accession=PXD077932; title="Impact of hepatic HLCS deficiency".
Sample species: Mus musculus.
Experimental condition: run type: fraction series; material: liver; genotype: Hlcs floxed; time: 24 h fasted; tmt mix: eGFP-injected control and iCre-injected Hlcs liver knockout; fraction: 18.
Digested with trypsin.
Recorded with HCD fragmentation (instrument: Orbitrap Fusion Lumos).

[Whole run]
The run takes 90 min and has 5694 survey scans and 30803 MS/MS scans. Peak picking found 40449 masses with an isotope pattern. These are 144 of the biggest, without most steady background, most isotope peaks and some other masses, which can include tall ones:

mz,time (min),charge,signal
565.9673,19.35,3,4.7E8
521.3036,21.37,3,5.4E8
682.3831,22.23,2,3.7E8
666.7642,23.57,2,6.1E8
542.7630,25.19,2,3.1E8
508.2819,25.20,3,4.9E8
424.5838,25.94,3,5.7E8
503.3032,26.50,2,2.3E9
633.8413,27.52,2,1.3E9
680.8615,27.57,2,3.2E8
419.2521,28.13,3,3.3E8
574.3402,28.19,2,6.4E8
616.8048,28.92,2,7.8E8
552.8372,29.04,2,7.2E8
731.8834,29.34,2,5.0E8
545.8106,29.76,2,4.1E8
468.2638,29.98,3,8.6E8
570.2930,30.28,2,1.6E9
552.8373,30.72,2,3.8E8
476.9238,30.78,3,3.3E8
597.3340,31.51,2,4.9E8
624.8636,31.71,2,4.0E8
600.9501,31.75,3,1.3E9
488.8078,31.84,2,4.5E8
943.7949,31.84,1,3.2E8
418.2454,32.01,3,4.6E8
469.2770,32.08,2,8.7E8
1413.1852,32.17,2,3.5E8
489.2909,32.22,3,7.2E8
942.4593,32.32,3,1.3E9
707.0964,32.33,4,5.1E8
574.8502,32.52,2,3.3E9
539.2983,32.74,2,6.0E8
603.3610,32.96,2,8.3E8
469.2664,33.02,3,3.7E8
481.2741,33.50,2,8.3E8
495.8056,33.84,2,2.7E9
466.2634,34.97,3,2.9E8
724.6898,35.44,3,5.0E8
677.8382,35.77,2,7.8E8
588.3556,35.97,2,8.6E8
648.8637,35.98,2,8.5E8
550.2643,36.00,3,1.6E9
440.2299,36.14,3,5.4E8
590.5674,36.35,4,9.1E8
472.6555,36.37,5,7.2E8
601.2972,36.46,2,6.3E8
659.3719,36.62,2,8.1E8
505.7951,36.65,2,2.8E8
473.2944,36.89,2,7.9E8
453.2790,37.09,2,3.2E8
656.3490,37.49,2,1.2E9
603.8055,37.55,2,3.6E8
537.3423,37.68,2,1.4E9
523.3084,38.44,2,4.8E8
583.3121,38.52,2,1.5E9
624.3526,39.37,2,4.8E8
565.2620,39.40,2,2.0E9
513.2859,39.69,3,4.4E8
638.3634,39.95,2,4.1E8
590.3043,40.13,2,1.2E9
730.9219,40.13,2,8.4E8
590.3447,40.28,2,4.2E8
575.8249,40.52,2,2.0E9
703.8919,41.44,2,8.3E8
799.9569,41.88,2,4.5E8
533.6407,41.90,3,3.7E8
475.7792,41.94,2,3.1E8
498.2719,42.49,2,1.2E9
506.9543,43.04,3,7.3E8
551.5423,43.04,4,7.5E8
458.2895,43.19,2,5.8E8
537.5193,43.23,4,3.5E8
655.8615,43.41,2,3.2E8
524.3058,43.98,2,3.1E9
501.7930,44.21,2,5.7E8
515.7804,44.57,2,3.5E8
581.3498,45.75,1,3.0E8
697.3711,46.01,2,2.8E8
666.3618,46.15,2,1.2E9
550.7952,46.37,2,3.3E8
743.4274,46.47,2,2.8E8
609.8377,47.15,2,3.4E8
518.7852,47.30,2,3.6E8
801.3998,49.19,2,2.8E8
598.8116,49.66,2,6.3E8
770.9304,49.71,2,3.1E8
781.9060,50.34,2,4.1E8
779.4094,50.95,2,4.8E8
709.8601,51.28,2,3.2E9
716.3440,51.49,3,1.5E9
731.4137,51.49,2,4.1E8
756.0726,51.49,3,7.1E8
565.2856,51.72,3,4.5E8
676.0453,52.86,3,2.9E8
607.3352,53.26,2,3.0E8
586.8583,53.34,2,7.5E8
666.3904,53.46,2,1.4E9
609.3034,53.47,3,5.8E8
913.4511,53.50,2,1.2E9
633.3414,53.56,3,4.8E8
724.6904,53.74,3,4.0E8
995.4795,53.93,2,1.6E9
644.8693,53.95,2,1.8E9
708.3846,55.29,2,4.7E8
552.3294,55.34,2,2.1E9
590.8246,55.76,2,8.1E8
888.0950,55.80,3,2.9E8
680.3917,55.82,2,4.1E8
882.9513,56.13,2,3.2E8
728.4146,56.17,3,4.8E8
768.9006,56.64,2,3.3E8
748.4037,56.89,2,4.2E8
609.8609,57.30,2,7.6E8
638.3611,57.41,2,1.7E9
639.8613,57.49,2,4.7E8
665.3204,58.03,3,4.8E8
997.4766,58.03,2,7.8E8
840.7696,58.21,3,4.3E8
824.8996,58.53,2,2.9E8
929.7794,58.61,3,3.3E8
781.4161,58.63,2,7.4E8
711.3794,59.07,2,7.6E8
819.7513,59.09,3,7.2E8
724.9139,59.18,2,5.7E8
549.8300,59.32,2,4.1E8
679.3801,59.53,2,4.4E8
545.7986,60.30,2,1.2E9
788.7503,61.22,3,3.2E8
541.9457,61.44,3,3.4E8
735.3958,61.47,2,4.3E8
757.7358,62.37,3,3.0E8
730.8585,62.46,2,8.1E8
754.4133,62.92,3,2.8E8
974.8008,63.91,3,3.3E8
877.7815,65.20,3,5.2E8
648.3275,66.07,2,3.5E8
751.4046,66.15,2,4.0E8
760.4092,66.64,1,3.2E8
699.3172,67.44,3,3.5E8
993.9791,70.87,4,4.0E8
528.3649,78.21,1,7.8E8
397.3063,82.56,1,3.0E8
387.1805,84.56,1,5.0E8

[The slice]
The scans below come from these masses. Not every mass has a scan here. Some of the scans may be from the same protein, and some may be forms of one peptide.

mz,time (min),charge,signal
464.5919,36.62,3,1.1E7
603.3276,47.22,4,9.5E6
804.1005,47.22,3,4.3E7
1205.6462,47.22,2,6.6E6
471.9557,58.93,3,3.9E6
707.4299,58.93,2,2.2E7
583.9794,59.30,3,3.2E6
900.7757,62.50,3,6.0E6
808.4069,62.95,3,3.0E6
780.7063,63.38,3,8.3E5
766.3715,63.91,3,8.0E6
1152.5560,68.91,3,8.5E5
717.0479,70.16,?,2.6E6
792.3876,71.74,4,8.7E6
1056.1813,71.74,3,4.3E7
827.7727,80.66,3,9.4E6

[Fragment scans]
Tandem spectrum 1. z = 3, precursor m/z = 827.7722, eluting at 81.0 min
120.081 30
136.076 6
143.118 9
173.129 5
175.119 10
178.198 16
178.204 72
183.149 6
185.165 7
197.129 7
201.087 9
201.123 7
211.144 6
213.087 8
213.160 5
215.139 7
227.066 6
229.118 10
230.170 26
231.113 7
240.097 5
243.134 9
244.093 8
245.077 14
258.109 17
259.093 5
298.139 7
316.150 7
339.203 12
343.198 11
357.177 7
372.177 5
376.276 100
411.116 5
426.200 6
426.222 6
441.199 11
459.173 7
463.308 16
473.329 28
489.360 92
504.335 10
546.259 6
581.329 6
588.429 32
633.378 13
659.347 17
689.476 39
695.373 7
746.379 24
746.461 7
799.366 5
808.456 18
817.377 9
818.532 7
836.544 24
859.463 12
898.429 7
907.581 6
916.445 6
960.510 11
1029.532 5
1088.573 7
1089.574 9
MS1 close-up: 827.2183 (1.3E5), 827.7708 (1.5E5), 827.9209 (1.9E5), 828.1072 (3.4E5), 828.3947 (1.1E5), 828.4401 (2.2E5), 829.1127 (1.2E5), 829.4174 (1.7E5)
Fragment ions:
y1: 376.276
y2: 489.360
y3: 588.429
y4: 689.476
y5: 836.544
y6: 907.581
b2: 201.087
b3: 258.109
b8: 817.377
b9: 916.445
b10: 1029.532
y5-H2O: 818.532
b3-H2O: 240.097
b8-H2O: 799.366
b9-H2O: 898.429
internal-IS-CO: 173.129
internal-VI-CO: 185.165
internal-IS: 201.123
internal-VI: 213.160
internal-ED-H2O: 227.066
internal-VE: 229.118
internal-ED: 245.077
internal-SVE-H2O: 298.139
internal-SVE: 316.150
internal-VEDD: 459.173
F immonium: 120.081
intact tag: 230.170
Suggested sequence: AEGISVEMVIVEDDSAFTVLK[+229.1629]
Posterior probability: 99%

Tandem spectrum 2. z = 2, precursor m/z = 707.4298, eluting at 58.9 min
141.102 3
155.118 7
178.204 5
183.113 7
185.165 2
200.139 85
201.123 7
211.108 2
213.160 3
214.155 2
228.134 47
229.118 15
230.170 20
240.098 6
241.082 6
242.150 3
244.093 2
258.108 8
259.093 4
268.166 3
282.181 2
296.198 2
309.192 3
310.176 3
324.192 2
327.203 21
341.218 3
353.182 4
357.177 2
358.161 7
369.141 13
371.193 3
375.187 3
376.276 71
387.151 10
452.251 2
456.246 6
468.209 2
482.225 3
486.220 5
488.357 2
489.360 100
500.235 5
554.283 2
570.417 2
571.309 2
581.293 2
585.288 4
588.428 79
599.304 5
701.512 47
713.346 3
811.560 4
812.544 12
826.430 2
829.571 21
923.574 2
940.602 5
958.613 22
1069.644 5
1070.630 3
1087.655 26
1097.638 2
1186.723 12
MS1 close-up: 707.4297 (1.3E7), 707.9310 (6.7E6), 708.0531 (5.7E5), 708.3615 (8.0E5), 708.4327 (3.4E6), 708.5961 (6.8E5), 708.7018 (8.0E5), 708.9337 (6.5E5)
Fragment ions:
y1: 376.276
y2: 489.360
y3: 588.428
y4: 701.512
y5: 829.571
y6: 958.613
y7: 1087.655
y8: 1186.723
b2: 228.134
b3: 327.203
b4: 456.246
b5: 585.288
b6: 713.346
b7: 826.430
y3-H2O: 570.417
y5-NH3: 812.544
y6-H2O: 940.602
y7-H2O: 1069.644
y7-NH3: 1070.630
b2-NH3: 211.108
b3-H2O: 309.192
b3-NH3: 310.176
a2: 200.139
internal-IV-CO: 185.165
internal-VE-CO: 201.123
internal-IV: 213.160
internal-QL-CO: 214.155
internal-VE: 229.118
internal-EQ-H2O: 240.098
internal-EE-H2O: 241.082
internal-QL: 242.150
internal-EQ: 258.108
internal-EE: 259.093
internal-QLV: 341.218
internal-EQL-H2O: 353.182
internal-VEE: 358.161
internal-EEQ-H2O: 369.141
internal-EQL: 371.193
internal-EEQ: 387.151
internal-VEEQ: 486.220
internal-EEQL: 500.235
intact tag: 230.170
Suggested sequence: NIVEEQLVLK[+229.1629]
Posterior probability: 99%

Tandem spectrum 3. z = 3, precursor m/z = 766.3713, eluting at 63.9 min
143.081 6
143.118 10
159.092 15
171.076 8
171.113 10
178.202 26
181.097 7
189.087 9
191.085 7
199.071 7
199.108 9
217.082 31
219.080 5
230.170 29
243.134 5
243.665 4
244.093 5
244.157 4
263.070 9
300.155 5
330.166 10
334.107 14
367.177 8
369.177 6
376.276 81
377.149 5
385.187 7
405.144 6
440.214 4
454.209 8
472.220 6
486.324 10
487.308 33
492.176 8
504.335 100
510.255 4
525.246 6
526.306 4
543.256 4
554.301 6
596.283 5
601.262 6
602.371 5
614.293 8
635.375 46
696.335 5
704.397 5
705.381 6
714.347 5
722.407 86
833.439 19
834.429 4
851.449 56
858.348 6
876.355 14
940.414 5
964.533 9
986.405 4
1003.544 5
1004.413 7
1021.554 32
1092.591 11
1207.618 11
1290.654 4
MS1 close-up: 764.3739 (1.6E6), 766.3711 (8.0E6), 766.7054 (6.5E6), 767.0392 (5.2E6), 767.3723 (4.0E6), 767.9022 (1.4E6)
Fragment ions:
y1: 376.276
y2: 504.335
y3: 635.375
y4: 722.407
y5: 851.449
y6: 964.533
y7: 1021.554
y8: 1092.591
y9: 1207.618
b2: 217.082
b3: 330.166
b6: 714.347
y2-H2O: 486.324
y2-NH3: 487.308
y2-NH3++: 244.157
y4-H2O: 704.397
y4-NH3: 705.381
y5-H2O: 833.439
y5-NH3: 834.429
y7-H2O: 1003.544
y10-CH4SO: 1290.654
b2-H2O: 199.071
b5-H2O: 510.255
b6-H2O: 696.335
a2: 189.087
internal-AA: 143.081
internal-GL-CO: 143.118
internal-GL: 171.113
internal-PT-H2O: 181.097
internal-AM[+15.9949]-CO: 191.085
internal-PT: 199.108
internal-AM[+15.9949]: 219.080
internal-LE: 243.134
internal-DAG: 244.093
internal-M[+15.9949]D: 263.070
internal-GLE: 300.155
internal-AM[+15.9949]D: 334.107
internal-PTW-H2O: 367.177
internal-SAAM[+15.9949]: 377.149
internal-PTW: 385.187
internal-AAM[+15.9949]D: 405.144
internal-PTWS: 472.220
internal-PTWSA: 543.256
internal-PTWSAA: 614.293
W immonium: 159.092
intact tag: 230.170
Suggested sequence: TDLPTWSAAM[+15.9949]DAGLESMQK[+229.1629]
Posterior probability: 99%

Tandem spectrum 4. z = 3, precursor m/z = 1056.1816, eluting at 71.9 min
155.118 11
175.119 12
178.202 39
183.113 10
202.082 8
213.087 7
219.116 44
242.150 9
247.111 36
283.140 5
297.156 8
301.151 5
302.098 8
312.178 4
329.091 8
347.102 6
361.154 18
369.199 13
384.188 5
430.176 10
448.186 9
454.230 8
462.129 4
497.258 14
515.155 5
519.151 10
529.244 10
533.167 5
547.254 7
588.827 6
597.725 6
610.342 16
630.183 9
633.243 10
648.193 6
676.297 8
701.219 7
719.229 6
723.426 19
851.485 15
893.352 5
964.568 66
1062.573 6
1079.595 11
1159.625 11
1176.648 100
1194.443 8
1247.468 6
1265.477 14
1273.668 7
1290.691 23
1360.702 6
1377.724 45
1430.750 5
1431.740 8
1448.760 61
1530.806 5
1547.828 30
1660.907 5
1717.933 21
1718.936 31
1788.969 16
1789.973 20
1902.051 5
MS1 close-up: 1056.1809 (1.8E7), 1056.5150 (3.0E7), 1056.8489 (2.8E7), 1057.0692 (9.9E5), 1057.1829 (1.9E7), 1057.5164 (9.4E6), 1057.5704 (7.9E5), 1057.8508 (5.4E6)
Fragment ions:
y1: 175.119
y2: 312.178
y3: 369.199
y4: 497.258
y5: 610.342
y6: 723.426
y7: 851.485
y8: 964.568
y9: 1079.595
y10: 1176.648
y10++: 588.827
y11: 1290.691
y12: 1377.724
y13: 1448.760
y14: 1547.828
y15: 1660.907
y16: 1717.933
y17: 1788.969
y18: 1902.051
b2: 247.111
b3: 361.154
b4: 448.186
b5: 547.254
b6: 676.297
b8: 893.352
b11: 1194.443
b12: 1265.477
y9-NH3: 1062.573
y10-NH3: 1159.625
y11-NH3: 1273.668
y12-NH3: 1360.702
y13-H2O: 1430.750
y13-NH3: 1431.740
y14-NH3: 1530.806
b2-CH4SO: 183.113
b3-CH4SO: 297.156
b4-CH4SO: 384.188
b4-H2O: 430.176
b5-H2O: 529.244
b12-H2O: 1247.468
a2: 219.116
internal-NS: 202.082
internal-PD: 213.087
internal-LQ: 242.150
internal-VNS-H2O: 283.140
internal-VNS: 301.151
internal-ADD: 302.098
internal-EGC[+57.0215]-H2O: 329.091
internal-EGC[+57.0215]: 347.102
internal-PDLQ: 454.230
internal-C[+57.0215]ADD: 462.129
y16 13C: 1718.936
y17 13C: 1789.973
Suggested sequence: M[+15.9949]VNSVEGC[+57.0215]ADDALAGLVASNPDLQLLQGHR
Posterior probability: 99%

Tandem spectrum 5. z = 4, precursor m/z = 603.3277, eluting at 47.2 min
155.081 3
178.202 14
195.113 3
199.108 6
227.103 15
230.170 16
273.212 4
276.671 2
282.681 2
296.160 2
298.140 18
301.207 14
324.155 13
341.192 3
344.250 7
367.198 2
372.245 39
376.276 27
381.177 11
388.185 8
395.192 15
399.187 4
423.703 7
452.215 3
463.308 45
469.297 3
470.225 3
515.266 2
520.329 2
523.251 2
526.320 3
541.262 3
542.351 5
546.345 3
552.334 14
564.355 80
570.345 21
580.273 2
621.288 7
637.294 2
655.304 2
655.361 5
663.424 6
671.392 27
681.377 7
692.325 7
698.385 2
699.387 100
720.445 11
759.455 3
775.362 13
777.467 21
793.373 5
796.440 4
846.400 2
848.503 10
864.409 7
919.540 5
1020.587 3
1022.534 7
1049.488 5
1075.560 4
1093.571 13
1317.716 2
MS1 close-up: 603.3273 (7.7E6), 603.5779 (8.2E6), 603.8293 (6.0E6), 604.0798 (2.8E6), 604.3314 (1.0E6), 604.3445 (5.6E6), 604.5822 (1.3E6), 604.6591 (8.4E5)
Fragment ions:
y1: 376.276
y2: 463.308
y3: 564.355
y3++: 282.681
y4: 663.424
y5: 720.445
y6: 777.467
y7: 848.503
y8: 919.540
y9: 1020.587
y12: 1317.716
b1: 301.207
b2: 372.245
b3: 469.297
b4: 570.345
b5: 699.387
b6: 796.440
b8: 1022.534
b9: 1093.571
y3-H2O: 546.345
y6-H2O: 759.455
b4-H2O: 552.334
b5-H2O: 681.377
b9-H2O: 1075.560
a1: 273.212
a2: 344.250
a4: 542.351
a5: 671.392
internal-PP: 195.113
internal-PT: 199.108
internal-EP: 227.103
internal-PEA: 298.140
internal-EPP: 324.155
internal-PPEA: 395.192
internal-APTE: 399.187
internal-PEATA: 470.225
internal-PEATAA: 541.262
internal-PPEAPE: 621.288
intact tag: 230.170
Suggested sequence: [+229.1629]-AAPTEPPEAPEATAAGGVTSK[+229.1629]
Posterior probability: 99%

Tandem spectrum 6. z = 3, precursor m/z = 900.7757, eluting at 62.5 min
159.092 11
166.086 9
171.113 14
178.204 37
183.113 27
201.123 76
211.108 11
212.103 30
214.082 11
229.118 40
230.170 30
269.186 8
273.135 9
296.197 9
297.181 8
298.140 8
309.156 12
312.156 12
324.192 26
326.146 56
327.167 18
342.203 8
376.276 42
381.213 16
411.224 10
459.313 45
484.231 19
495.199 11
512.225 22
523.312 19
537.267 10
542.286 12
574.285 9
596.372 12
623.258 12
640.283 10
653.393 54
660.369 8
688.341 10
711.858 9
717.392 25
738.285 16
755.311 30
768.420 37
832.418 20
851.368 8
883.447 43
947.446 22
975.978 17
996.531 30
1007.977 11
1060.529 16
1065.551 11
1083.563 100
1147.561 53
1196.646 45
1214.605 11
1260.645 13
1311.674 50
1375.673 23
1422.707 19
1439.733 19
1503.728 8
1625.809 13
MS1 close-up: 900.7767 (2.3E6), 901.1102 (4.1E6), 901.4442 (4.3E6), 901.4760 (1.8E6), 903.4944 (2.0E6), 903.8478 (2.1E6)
Fragment ions:
y1: 376.276
y2: 523.312
y3: 660.369
y4: 717.392
y5: 832.418
y6: 947.446
y7: 1060.529
y8: 1147.561
y8++: 574.285
y9: 1260.645
y10: 1375.673
y10++: 688.341
y11: 1503.728
y15++: 1007.977
b2: 229.118
b3: 342.203
y2-CH4SO: 459.313
y3-CH4SO: 596.372
y4-CH4SO: 653.393
y5-CH4SO: 768.420
y6-CH4SO: 883.447
y7-CH4SO: 996.531
y8-CH4SO: 1083.563
y8-CH4SO++: 542.286
y9-CH4SO: 1196.646
y10-CH4SO: 1311.674
y11-CH4SO: 1439.733
y12-CH4SO: 1625.809
y15-CH4SO++: 975.978
b2-H2O: 211.108
b3-H2O: 324.192
b4-H2O: 381.213
a2: 201.123
internal-PNN: 326.146
internal-PNNW: 512.225
internal-PNNWQ: 640.283
internal-PNNWQD: 755.311
W immonium: 159.092
intact tag: 230.170
Suggested sequence: EVLGSSLPNNWQDISLDDGHM[+15.9949]K[+229.1629]
Posterior probability: 99%

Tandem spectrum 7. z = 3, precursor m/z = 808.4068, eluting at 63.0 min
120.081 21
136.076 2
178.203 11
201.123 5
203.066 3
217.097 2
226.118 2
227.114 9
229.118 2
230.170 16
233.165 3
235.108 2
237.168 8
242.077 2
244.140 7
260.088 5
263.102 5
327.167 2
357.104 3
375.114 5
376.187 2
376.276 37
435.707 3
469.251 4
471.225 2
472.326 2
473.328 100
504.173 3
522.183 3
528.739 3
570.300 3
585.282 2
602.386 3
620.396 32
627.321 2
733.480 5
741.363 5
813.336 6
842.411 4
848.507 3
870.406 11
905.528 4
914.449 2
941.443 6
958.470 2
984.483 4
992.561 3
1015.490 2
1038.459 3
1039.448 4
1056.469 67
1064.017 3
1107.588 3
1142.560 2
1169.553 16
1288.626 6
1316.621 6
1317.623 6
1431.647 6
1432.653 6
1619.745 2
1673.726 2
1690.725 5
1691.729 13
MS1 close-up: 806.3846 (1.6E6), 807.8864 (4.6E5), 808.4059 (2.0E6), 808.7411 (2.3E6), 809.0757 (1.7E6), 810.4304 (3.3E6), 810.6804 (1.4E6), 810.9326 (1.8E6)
Fragment ions:
y1: 376.276
y2: 473.328
y2++: 237.168
y3: 620.396
y4: 733.480
y5: 848.507
y6: 905.528
y7: 992.561
y8: 1107.588
b2: 244.140
b4: 469.251
b5: 570.300
b6: 627.321
b7: 741.363
b8: 870.406
b8++: 435.707
b9: 941.443
b9++: 471.225
b10: 1056.469
b10++: 528.739
b11: 1169.553
b11++: 585.282
b12: 1316.621
b13: 1431.647
b16: 1690.725
y3-H2O: 602.386
b2-NH3: 227.114
b10-H2O: 1038.459
b10-NH3: 1039.448
a8: 842.411
a12: 1288.626
internal-DL-CO: 201.123
internal-DS: 203.066
internal-PQ: 226.118
internal-DL: 229.118
internal-FD-CO: 235.108
internal-DSG-H2O: 242.077
internal-DSG: 260.088
internal-FD: 263.102
internal-PQT: 327.167
internal-DSGD: 375.114
internal-DLF: 376.187
F immonium: 120.081
intact tag: 230.170
b12 13C: 1317.623
b13 13C: 1432.653
Suggested sequence: SRPQTGNEADLFDSGDIFPK[+229.1629]
Posterior probability: 99%

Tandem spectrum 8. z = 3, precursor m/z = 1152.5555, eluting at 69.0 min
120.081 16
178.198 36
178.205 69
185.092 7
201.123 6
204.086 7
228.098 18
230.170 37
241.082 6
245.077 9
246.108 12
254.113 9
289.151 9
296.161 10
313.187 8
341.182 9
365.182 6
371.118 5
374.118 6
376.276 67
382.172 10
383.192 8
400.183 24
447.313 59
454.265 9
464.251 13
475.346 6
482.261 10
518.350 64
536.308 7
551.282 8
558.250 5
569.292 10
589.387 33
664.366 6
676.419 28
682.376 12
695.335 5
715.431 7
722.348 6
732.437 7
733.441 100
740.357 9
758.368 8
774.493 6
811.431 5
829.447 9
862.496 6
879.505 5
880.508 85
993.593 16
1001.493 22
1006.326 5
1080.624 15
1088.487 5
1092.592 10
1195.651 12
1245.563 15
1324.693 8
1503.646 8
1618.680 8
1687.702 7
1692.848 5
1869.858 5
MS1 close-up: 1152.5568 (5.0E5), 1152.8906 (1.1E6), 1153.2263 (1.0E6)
Fragment ions:
y1: 376.276
y2: 447.313
y3: 518.350
y4: 589.387
y5: 676.419
y6: 733.441
y7: 880.508
y8: 993.593
y9: 1080.624
y10: 1195.651
y11: 1324.693
y16: 1869.858
b3: 246.108
b8: 758.368
y6-H2O: 715.431
y7-H2O: 862.496
b3-H2O: 228.098
b4-H2O: 341.182
b8-H2O: 740.357
internal-PS: 185.092
internal-SL: 201.123
internal-DE: 245.077
internal-PPT: 296.161
internal-EDE: 374.118
internal-PPTS: 383.192
internal-PSSQ: 400.183
internal-PPTSV: 482.261
internal-PPTSVS: 569.292
F immonium: 120.081
intact tag: 230.170
Suggested sequence: SASLPSSQPPTSVSLFGDEDEEDSLFGSAAAK[+229.1629]
Posterior probability: 90%

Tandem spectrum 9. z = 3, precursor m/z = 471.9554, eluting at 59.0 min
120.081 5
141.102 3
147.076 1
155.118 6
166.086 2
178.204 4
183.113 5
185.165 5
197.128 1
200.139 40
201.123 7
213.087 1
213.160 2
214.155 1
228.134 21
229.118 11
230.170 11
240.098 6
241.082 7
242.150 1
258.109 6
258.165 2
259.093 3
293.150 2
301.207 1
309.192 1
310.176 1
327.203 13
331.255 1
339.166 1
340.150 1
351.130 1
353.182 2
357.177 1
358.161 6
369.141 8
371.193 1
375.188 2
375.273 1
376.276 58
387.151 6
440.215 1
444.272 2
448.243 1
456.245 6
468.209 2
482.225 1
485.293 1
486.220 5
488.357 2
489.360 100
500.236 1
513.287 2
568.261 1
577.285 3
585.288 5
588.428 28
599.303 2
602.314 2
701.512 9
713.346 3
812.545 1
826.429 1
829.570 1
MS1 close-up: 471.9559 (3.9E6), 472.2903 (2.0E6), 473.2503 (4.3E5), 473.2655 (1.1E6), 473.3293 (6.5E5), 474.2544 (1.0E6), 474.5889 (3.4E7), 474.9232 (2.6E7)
Same neutral mass as scan 2, in a different charge state and at about the same time. The peaks in common include that scan's b5, b6, b7, y1, y2, y3, y4 and y5.
Fragment ions:
y1: 376.276
y2: 489.360
y3: 588.428
y4: 701.512
y5: 829.570
b2: 228.134
b3: 327.203
b4: 456.245
b5: 585.288
b6: 713.346
b7: 826.429
y5-NH3: 812.545
b3-H2O: 309.192
b3-NH3: 310.176
b5-NH3: 568.261
a2: 200.139
internal-IV-CO: 185.165
internal-VE-CO: 201.123
internal-IV: 213.160
internal-QL-CO: 214.155
internal-VE: 229.118
internal-EQ-H2O: 240.098
internal-EE-H2O: 241.082
internal-QL: 242.150
internal-EQ: 258.109
internal-EE: 259.093
internal-VEE-H2O: 340.150
internal-EQL-H2O: 353.182
internal-VEE: 358.161
internal-EEQ-H2O: 369.141
internal-EQL: 371.193
internal-EEQ: 387.151
internal-VEEQ: 486.220
internal-EEQL: 500.236
intact tag: 230.170
Suggested sequence: NIVEEQLVLK[+229.1629]
Posterior probability: 99%

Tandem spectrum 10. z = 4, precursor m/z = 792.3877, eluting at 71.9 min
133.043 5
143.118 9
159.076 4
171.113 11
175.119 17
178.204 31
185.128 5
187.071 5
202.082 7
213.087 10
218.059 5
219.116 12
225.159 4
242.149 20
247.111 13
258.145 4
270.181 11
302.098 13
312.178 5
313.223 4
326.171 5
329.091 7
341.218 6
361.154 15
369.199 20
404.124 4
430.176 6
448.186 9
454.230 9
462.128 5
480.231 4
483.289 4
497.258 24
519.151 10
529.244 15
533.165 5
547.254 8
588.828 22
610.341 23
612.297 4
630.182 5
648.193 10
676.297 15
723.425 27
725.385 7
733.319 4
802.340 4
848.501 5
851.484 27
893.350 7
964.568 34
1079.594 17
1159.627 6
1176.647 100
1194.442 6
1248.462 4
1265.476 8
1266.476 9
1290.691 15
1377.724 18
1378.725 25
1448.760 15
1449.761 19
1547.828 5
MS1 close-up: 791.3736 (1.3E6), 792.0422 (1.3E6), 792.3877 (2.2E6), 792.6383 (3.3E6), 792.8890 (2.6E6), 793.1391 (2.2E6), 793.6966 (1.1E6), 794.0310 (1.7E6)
The same neutral mass as scan 4, at another charge and at about the same time. Recurring here: that scan's y8, y9, y10, y10++, y11, y12, y13 and y14.
Fragment ions:
y1: 175.119
y2: 312.178
y3: 369.199
y4: 497.258
y5: 610.341
y6: 723.425
y7: 851.484
y8: 964.568
y9: 1079.594
y10: 1176.647
y10++: 588.828
y11: 1290.691
y12: 1377.724
y13: 1448.760
y14: 1547.828
b2: 247.111
b3: 361.154
b4: 448.186
b5: 547.254
b6: 676.297
b7: 733.319
b8: 893.350
b11: 1194.442
b12: 1265.476
y4-NH3: 480.231
y10-NH3: 1159.627
b4-H2O: 430.176
b5-H2O: 529.244
b6-CH4SO: 612.297
b12-NH3: 1248.462
a2: 219.116
internal-GL-CO: 143.118
internal-AS: 159.076
internal-GL: 171.113
internal-AL: 185.128
internal-EG: 187.071
internal-NS: 202.082
internal-PD: 213.087
internal-GC[+57.0215]: 218.059
internal-LQ: 242.149
internal-VAS: 258.145
internal-GLV: 270.181
internal-ADD: 302.098
internal-PDL: 326.171
internal-AGLV: 341.218
internal-GC[+57.0215]AD: 404.124
internal-PDLQ: 454.230
internal-C[+57.0215]ADD: 462.128
internal-QLLQ: 483.289
C(cam) immonium: 133.043
b12 13C: 1266.476
y12 13C: 1378.725
y13 13C: 1449.761
Suggested sequence: M[+15.9949]VNSVEGC[+57.0215]ADDALAGLVASNPDLQLLQGHR
Posterior probability: 99%

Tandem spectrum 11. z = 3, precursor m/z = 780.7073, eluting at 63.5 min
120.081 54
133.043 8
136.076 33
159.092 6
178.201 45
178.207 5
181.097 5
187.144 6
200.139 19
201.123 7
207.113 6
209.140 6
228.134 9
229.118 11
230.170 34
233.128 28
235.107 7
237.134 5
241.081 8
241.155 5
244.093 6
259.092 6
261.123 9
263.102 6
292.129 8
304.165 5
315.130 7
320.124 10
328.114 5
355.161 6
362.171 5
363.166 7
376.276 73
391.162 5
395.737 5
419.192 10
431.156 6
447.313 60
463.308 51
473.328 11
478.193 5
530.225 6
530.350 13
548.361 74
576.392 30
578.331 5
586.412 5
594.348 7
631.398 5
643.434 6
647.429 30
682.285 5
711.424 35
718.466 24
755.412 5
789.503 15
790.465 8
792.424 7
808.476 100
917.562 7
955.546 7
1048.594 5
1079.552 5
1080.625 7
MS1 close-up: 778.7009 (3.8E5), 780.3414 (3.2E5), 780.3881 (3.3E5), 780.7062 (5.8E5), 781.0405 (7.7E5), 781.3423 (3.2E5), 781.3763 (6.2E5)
Fragment ions:
y1: 376.276
y2: 447.313
y3: 548.361
y4: 711.424
y5: 808.476
y6: 955.546
b2: 235.107
b3: 363.166
b4: 478.193
b6: 682.285
y3-H2O: 530.350
y5-H2O: 790.465
y5-H2O++: 395.737
a2: 207.113
internal-VE-CO: 201.123
internal-VE: 229.118
internal-PY-CO: 233.128
internal-EE-H2O: 241.081
internal-QD: 244.093
internal-EE: 259.092
internal-PY: 261.123
internal-DF: 263.102
internal-FGV: 304.165
internal-AQD: 315.130
internal-DFG: 320.124
internal-PYT: 362.171
internal-QDF: 391.162
internal-DFGV: 419.192
F immonium: 120.081
C(cam) immonium: 133.043
Y immonium: 136.076
intact tag: 230.170
Suggested sequence: YAQDFGVVEESC[+57.0215]FPYTAK[+229.1629]
Posterior probability: 99%

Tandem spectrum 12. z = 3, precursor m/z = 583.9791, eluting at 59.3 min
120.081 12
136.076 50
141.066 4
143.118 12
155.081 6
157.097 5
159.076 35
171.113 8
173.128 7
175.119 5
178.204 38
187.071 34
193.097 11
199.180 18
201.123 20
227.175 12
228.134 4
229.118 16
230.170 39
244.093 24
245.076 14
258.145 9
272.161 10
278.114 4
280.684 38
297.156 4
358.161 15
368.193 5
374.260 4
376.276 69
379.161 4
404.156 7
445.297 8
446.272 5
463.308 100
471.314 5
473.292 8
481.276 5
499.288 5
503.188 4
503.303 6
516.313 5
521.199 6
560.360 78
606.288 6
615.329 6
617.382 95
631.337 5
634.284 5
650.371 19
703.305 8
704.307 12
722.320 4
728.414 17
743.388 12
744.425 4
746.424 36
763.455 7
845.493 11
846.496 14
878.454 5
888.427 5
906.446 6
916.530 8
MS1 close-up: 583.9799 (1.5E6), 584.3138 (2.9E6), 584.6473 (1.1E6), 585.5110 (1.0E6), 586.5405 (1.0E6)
Fragment ions:
y1: 376.276
y2: 463.308
y3: 560.360
y3++: 280.684
y4: 617.382
y5: 746.424
y6: 845.493
y7: 916.530
b2: 187.071
b3: 244.093
b6: 521.199
b7: 634.284
y2-H2O: 445.297
y5-H2O: 728.414
b6-H2O: 503.188
b8-H2O: 703.305
a2: 159.076
a7: 606.288
internal-GI-CO: 143.118
internal-GP: 155.081
internal-GI: 171.113
internal-IS-CO: 173.128
internal-IS: 201.123
internal-GGI: 228.134
internal-VE: 229.118
internal-GIS: 258.145
internal-SLA: 272.161
internal-GYG: 278.114
Y immonium: 136.076
intact tag: 230.170
Suggested sequence: DAGYGGISLAVEGPSK[+229.1629]
Posterior probability: 99%

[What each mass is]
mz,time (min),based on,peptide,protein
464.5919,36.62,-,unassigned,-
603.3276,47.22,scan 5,[+229.1629]-AAPTEPPEAPEATAAGGVTSK[+229.1629],Tkfc
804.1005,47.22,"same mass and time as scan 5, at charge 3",[+229.1629]-AAPTEPPEAPEATAAGGVTSK[+229.1629],Tkfc
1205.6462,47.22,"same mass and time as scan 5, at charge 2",[+229.1629]-AAPTEPPEAPEATAAGGVTSK[+229.1629],Tkfc
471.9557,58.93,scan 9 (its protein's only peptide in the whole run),NIVEEQLVLK[+229.1629],Acad9 (rests on one peptide)
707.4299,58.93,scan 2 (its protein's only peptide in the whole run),NIVEEQLVLK[+229.1629],Acad9 (rests on one peptide)
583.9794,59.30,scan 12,DAGYGGISLAVEGPSK[+229.1629],Flnb
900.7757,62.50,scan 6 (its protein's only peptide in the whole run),EVLGSSLPNNWQDISLDDGHM[+15.9949]K[+229.1629],Mrpl50 (rests on one peptide)
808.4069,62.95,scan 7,SRPQTGNEADLFDSGDIFPK[+229.1629],Washc2
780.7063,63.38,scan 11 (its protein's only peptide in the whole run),YAQDFGVVEESC[+57.0215]FPYTAK[+229.1629],Ctsc (rests on one peptide)
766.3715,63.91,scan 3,TDLPTWSAAM[+15.9949]DAGLESMQK[+229.1629],Tkfc
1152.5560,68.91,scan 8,SASLPSSQPPTSVSLFGDEDEEDSLFGSAAAK[+229.1629],Washc2
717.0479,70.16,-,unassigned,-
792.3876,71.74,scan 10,M[+15.9949]VNSVEGC[+57.0215]ADDALAGLVASNPDLQLLQGHR,Tkfc
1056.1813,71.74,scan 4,M[+15.9949]VNSVEGC[+57.0215]ADDALAGLVASNPDLQLLQGHR,Tkfc
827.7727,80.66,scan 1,AEGISVEMVIVEDDSAFTVLK[+229.1629],Tkfc

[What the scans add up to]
- Scans 1, 3, 4, 5 and 10: 4 peptides of Triokinase/FMN cyclase (Tkfc, Q8VC30). These scans cover residues 6-35, 127-147, 352-372 and 466-484 of its 578 residues.
- Scans 7 and 8: 2 peptides of WASH complex subunit 2 (Washc2, Q6PGL7). These scans cover residues 552-583 and 1114-1133 of its 1334 residues.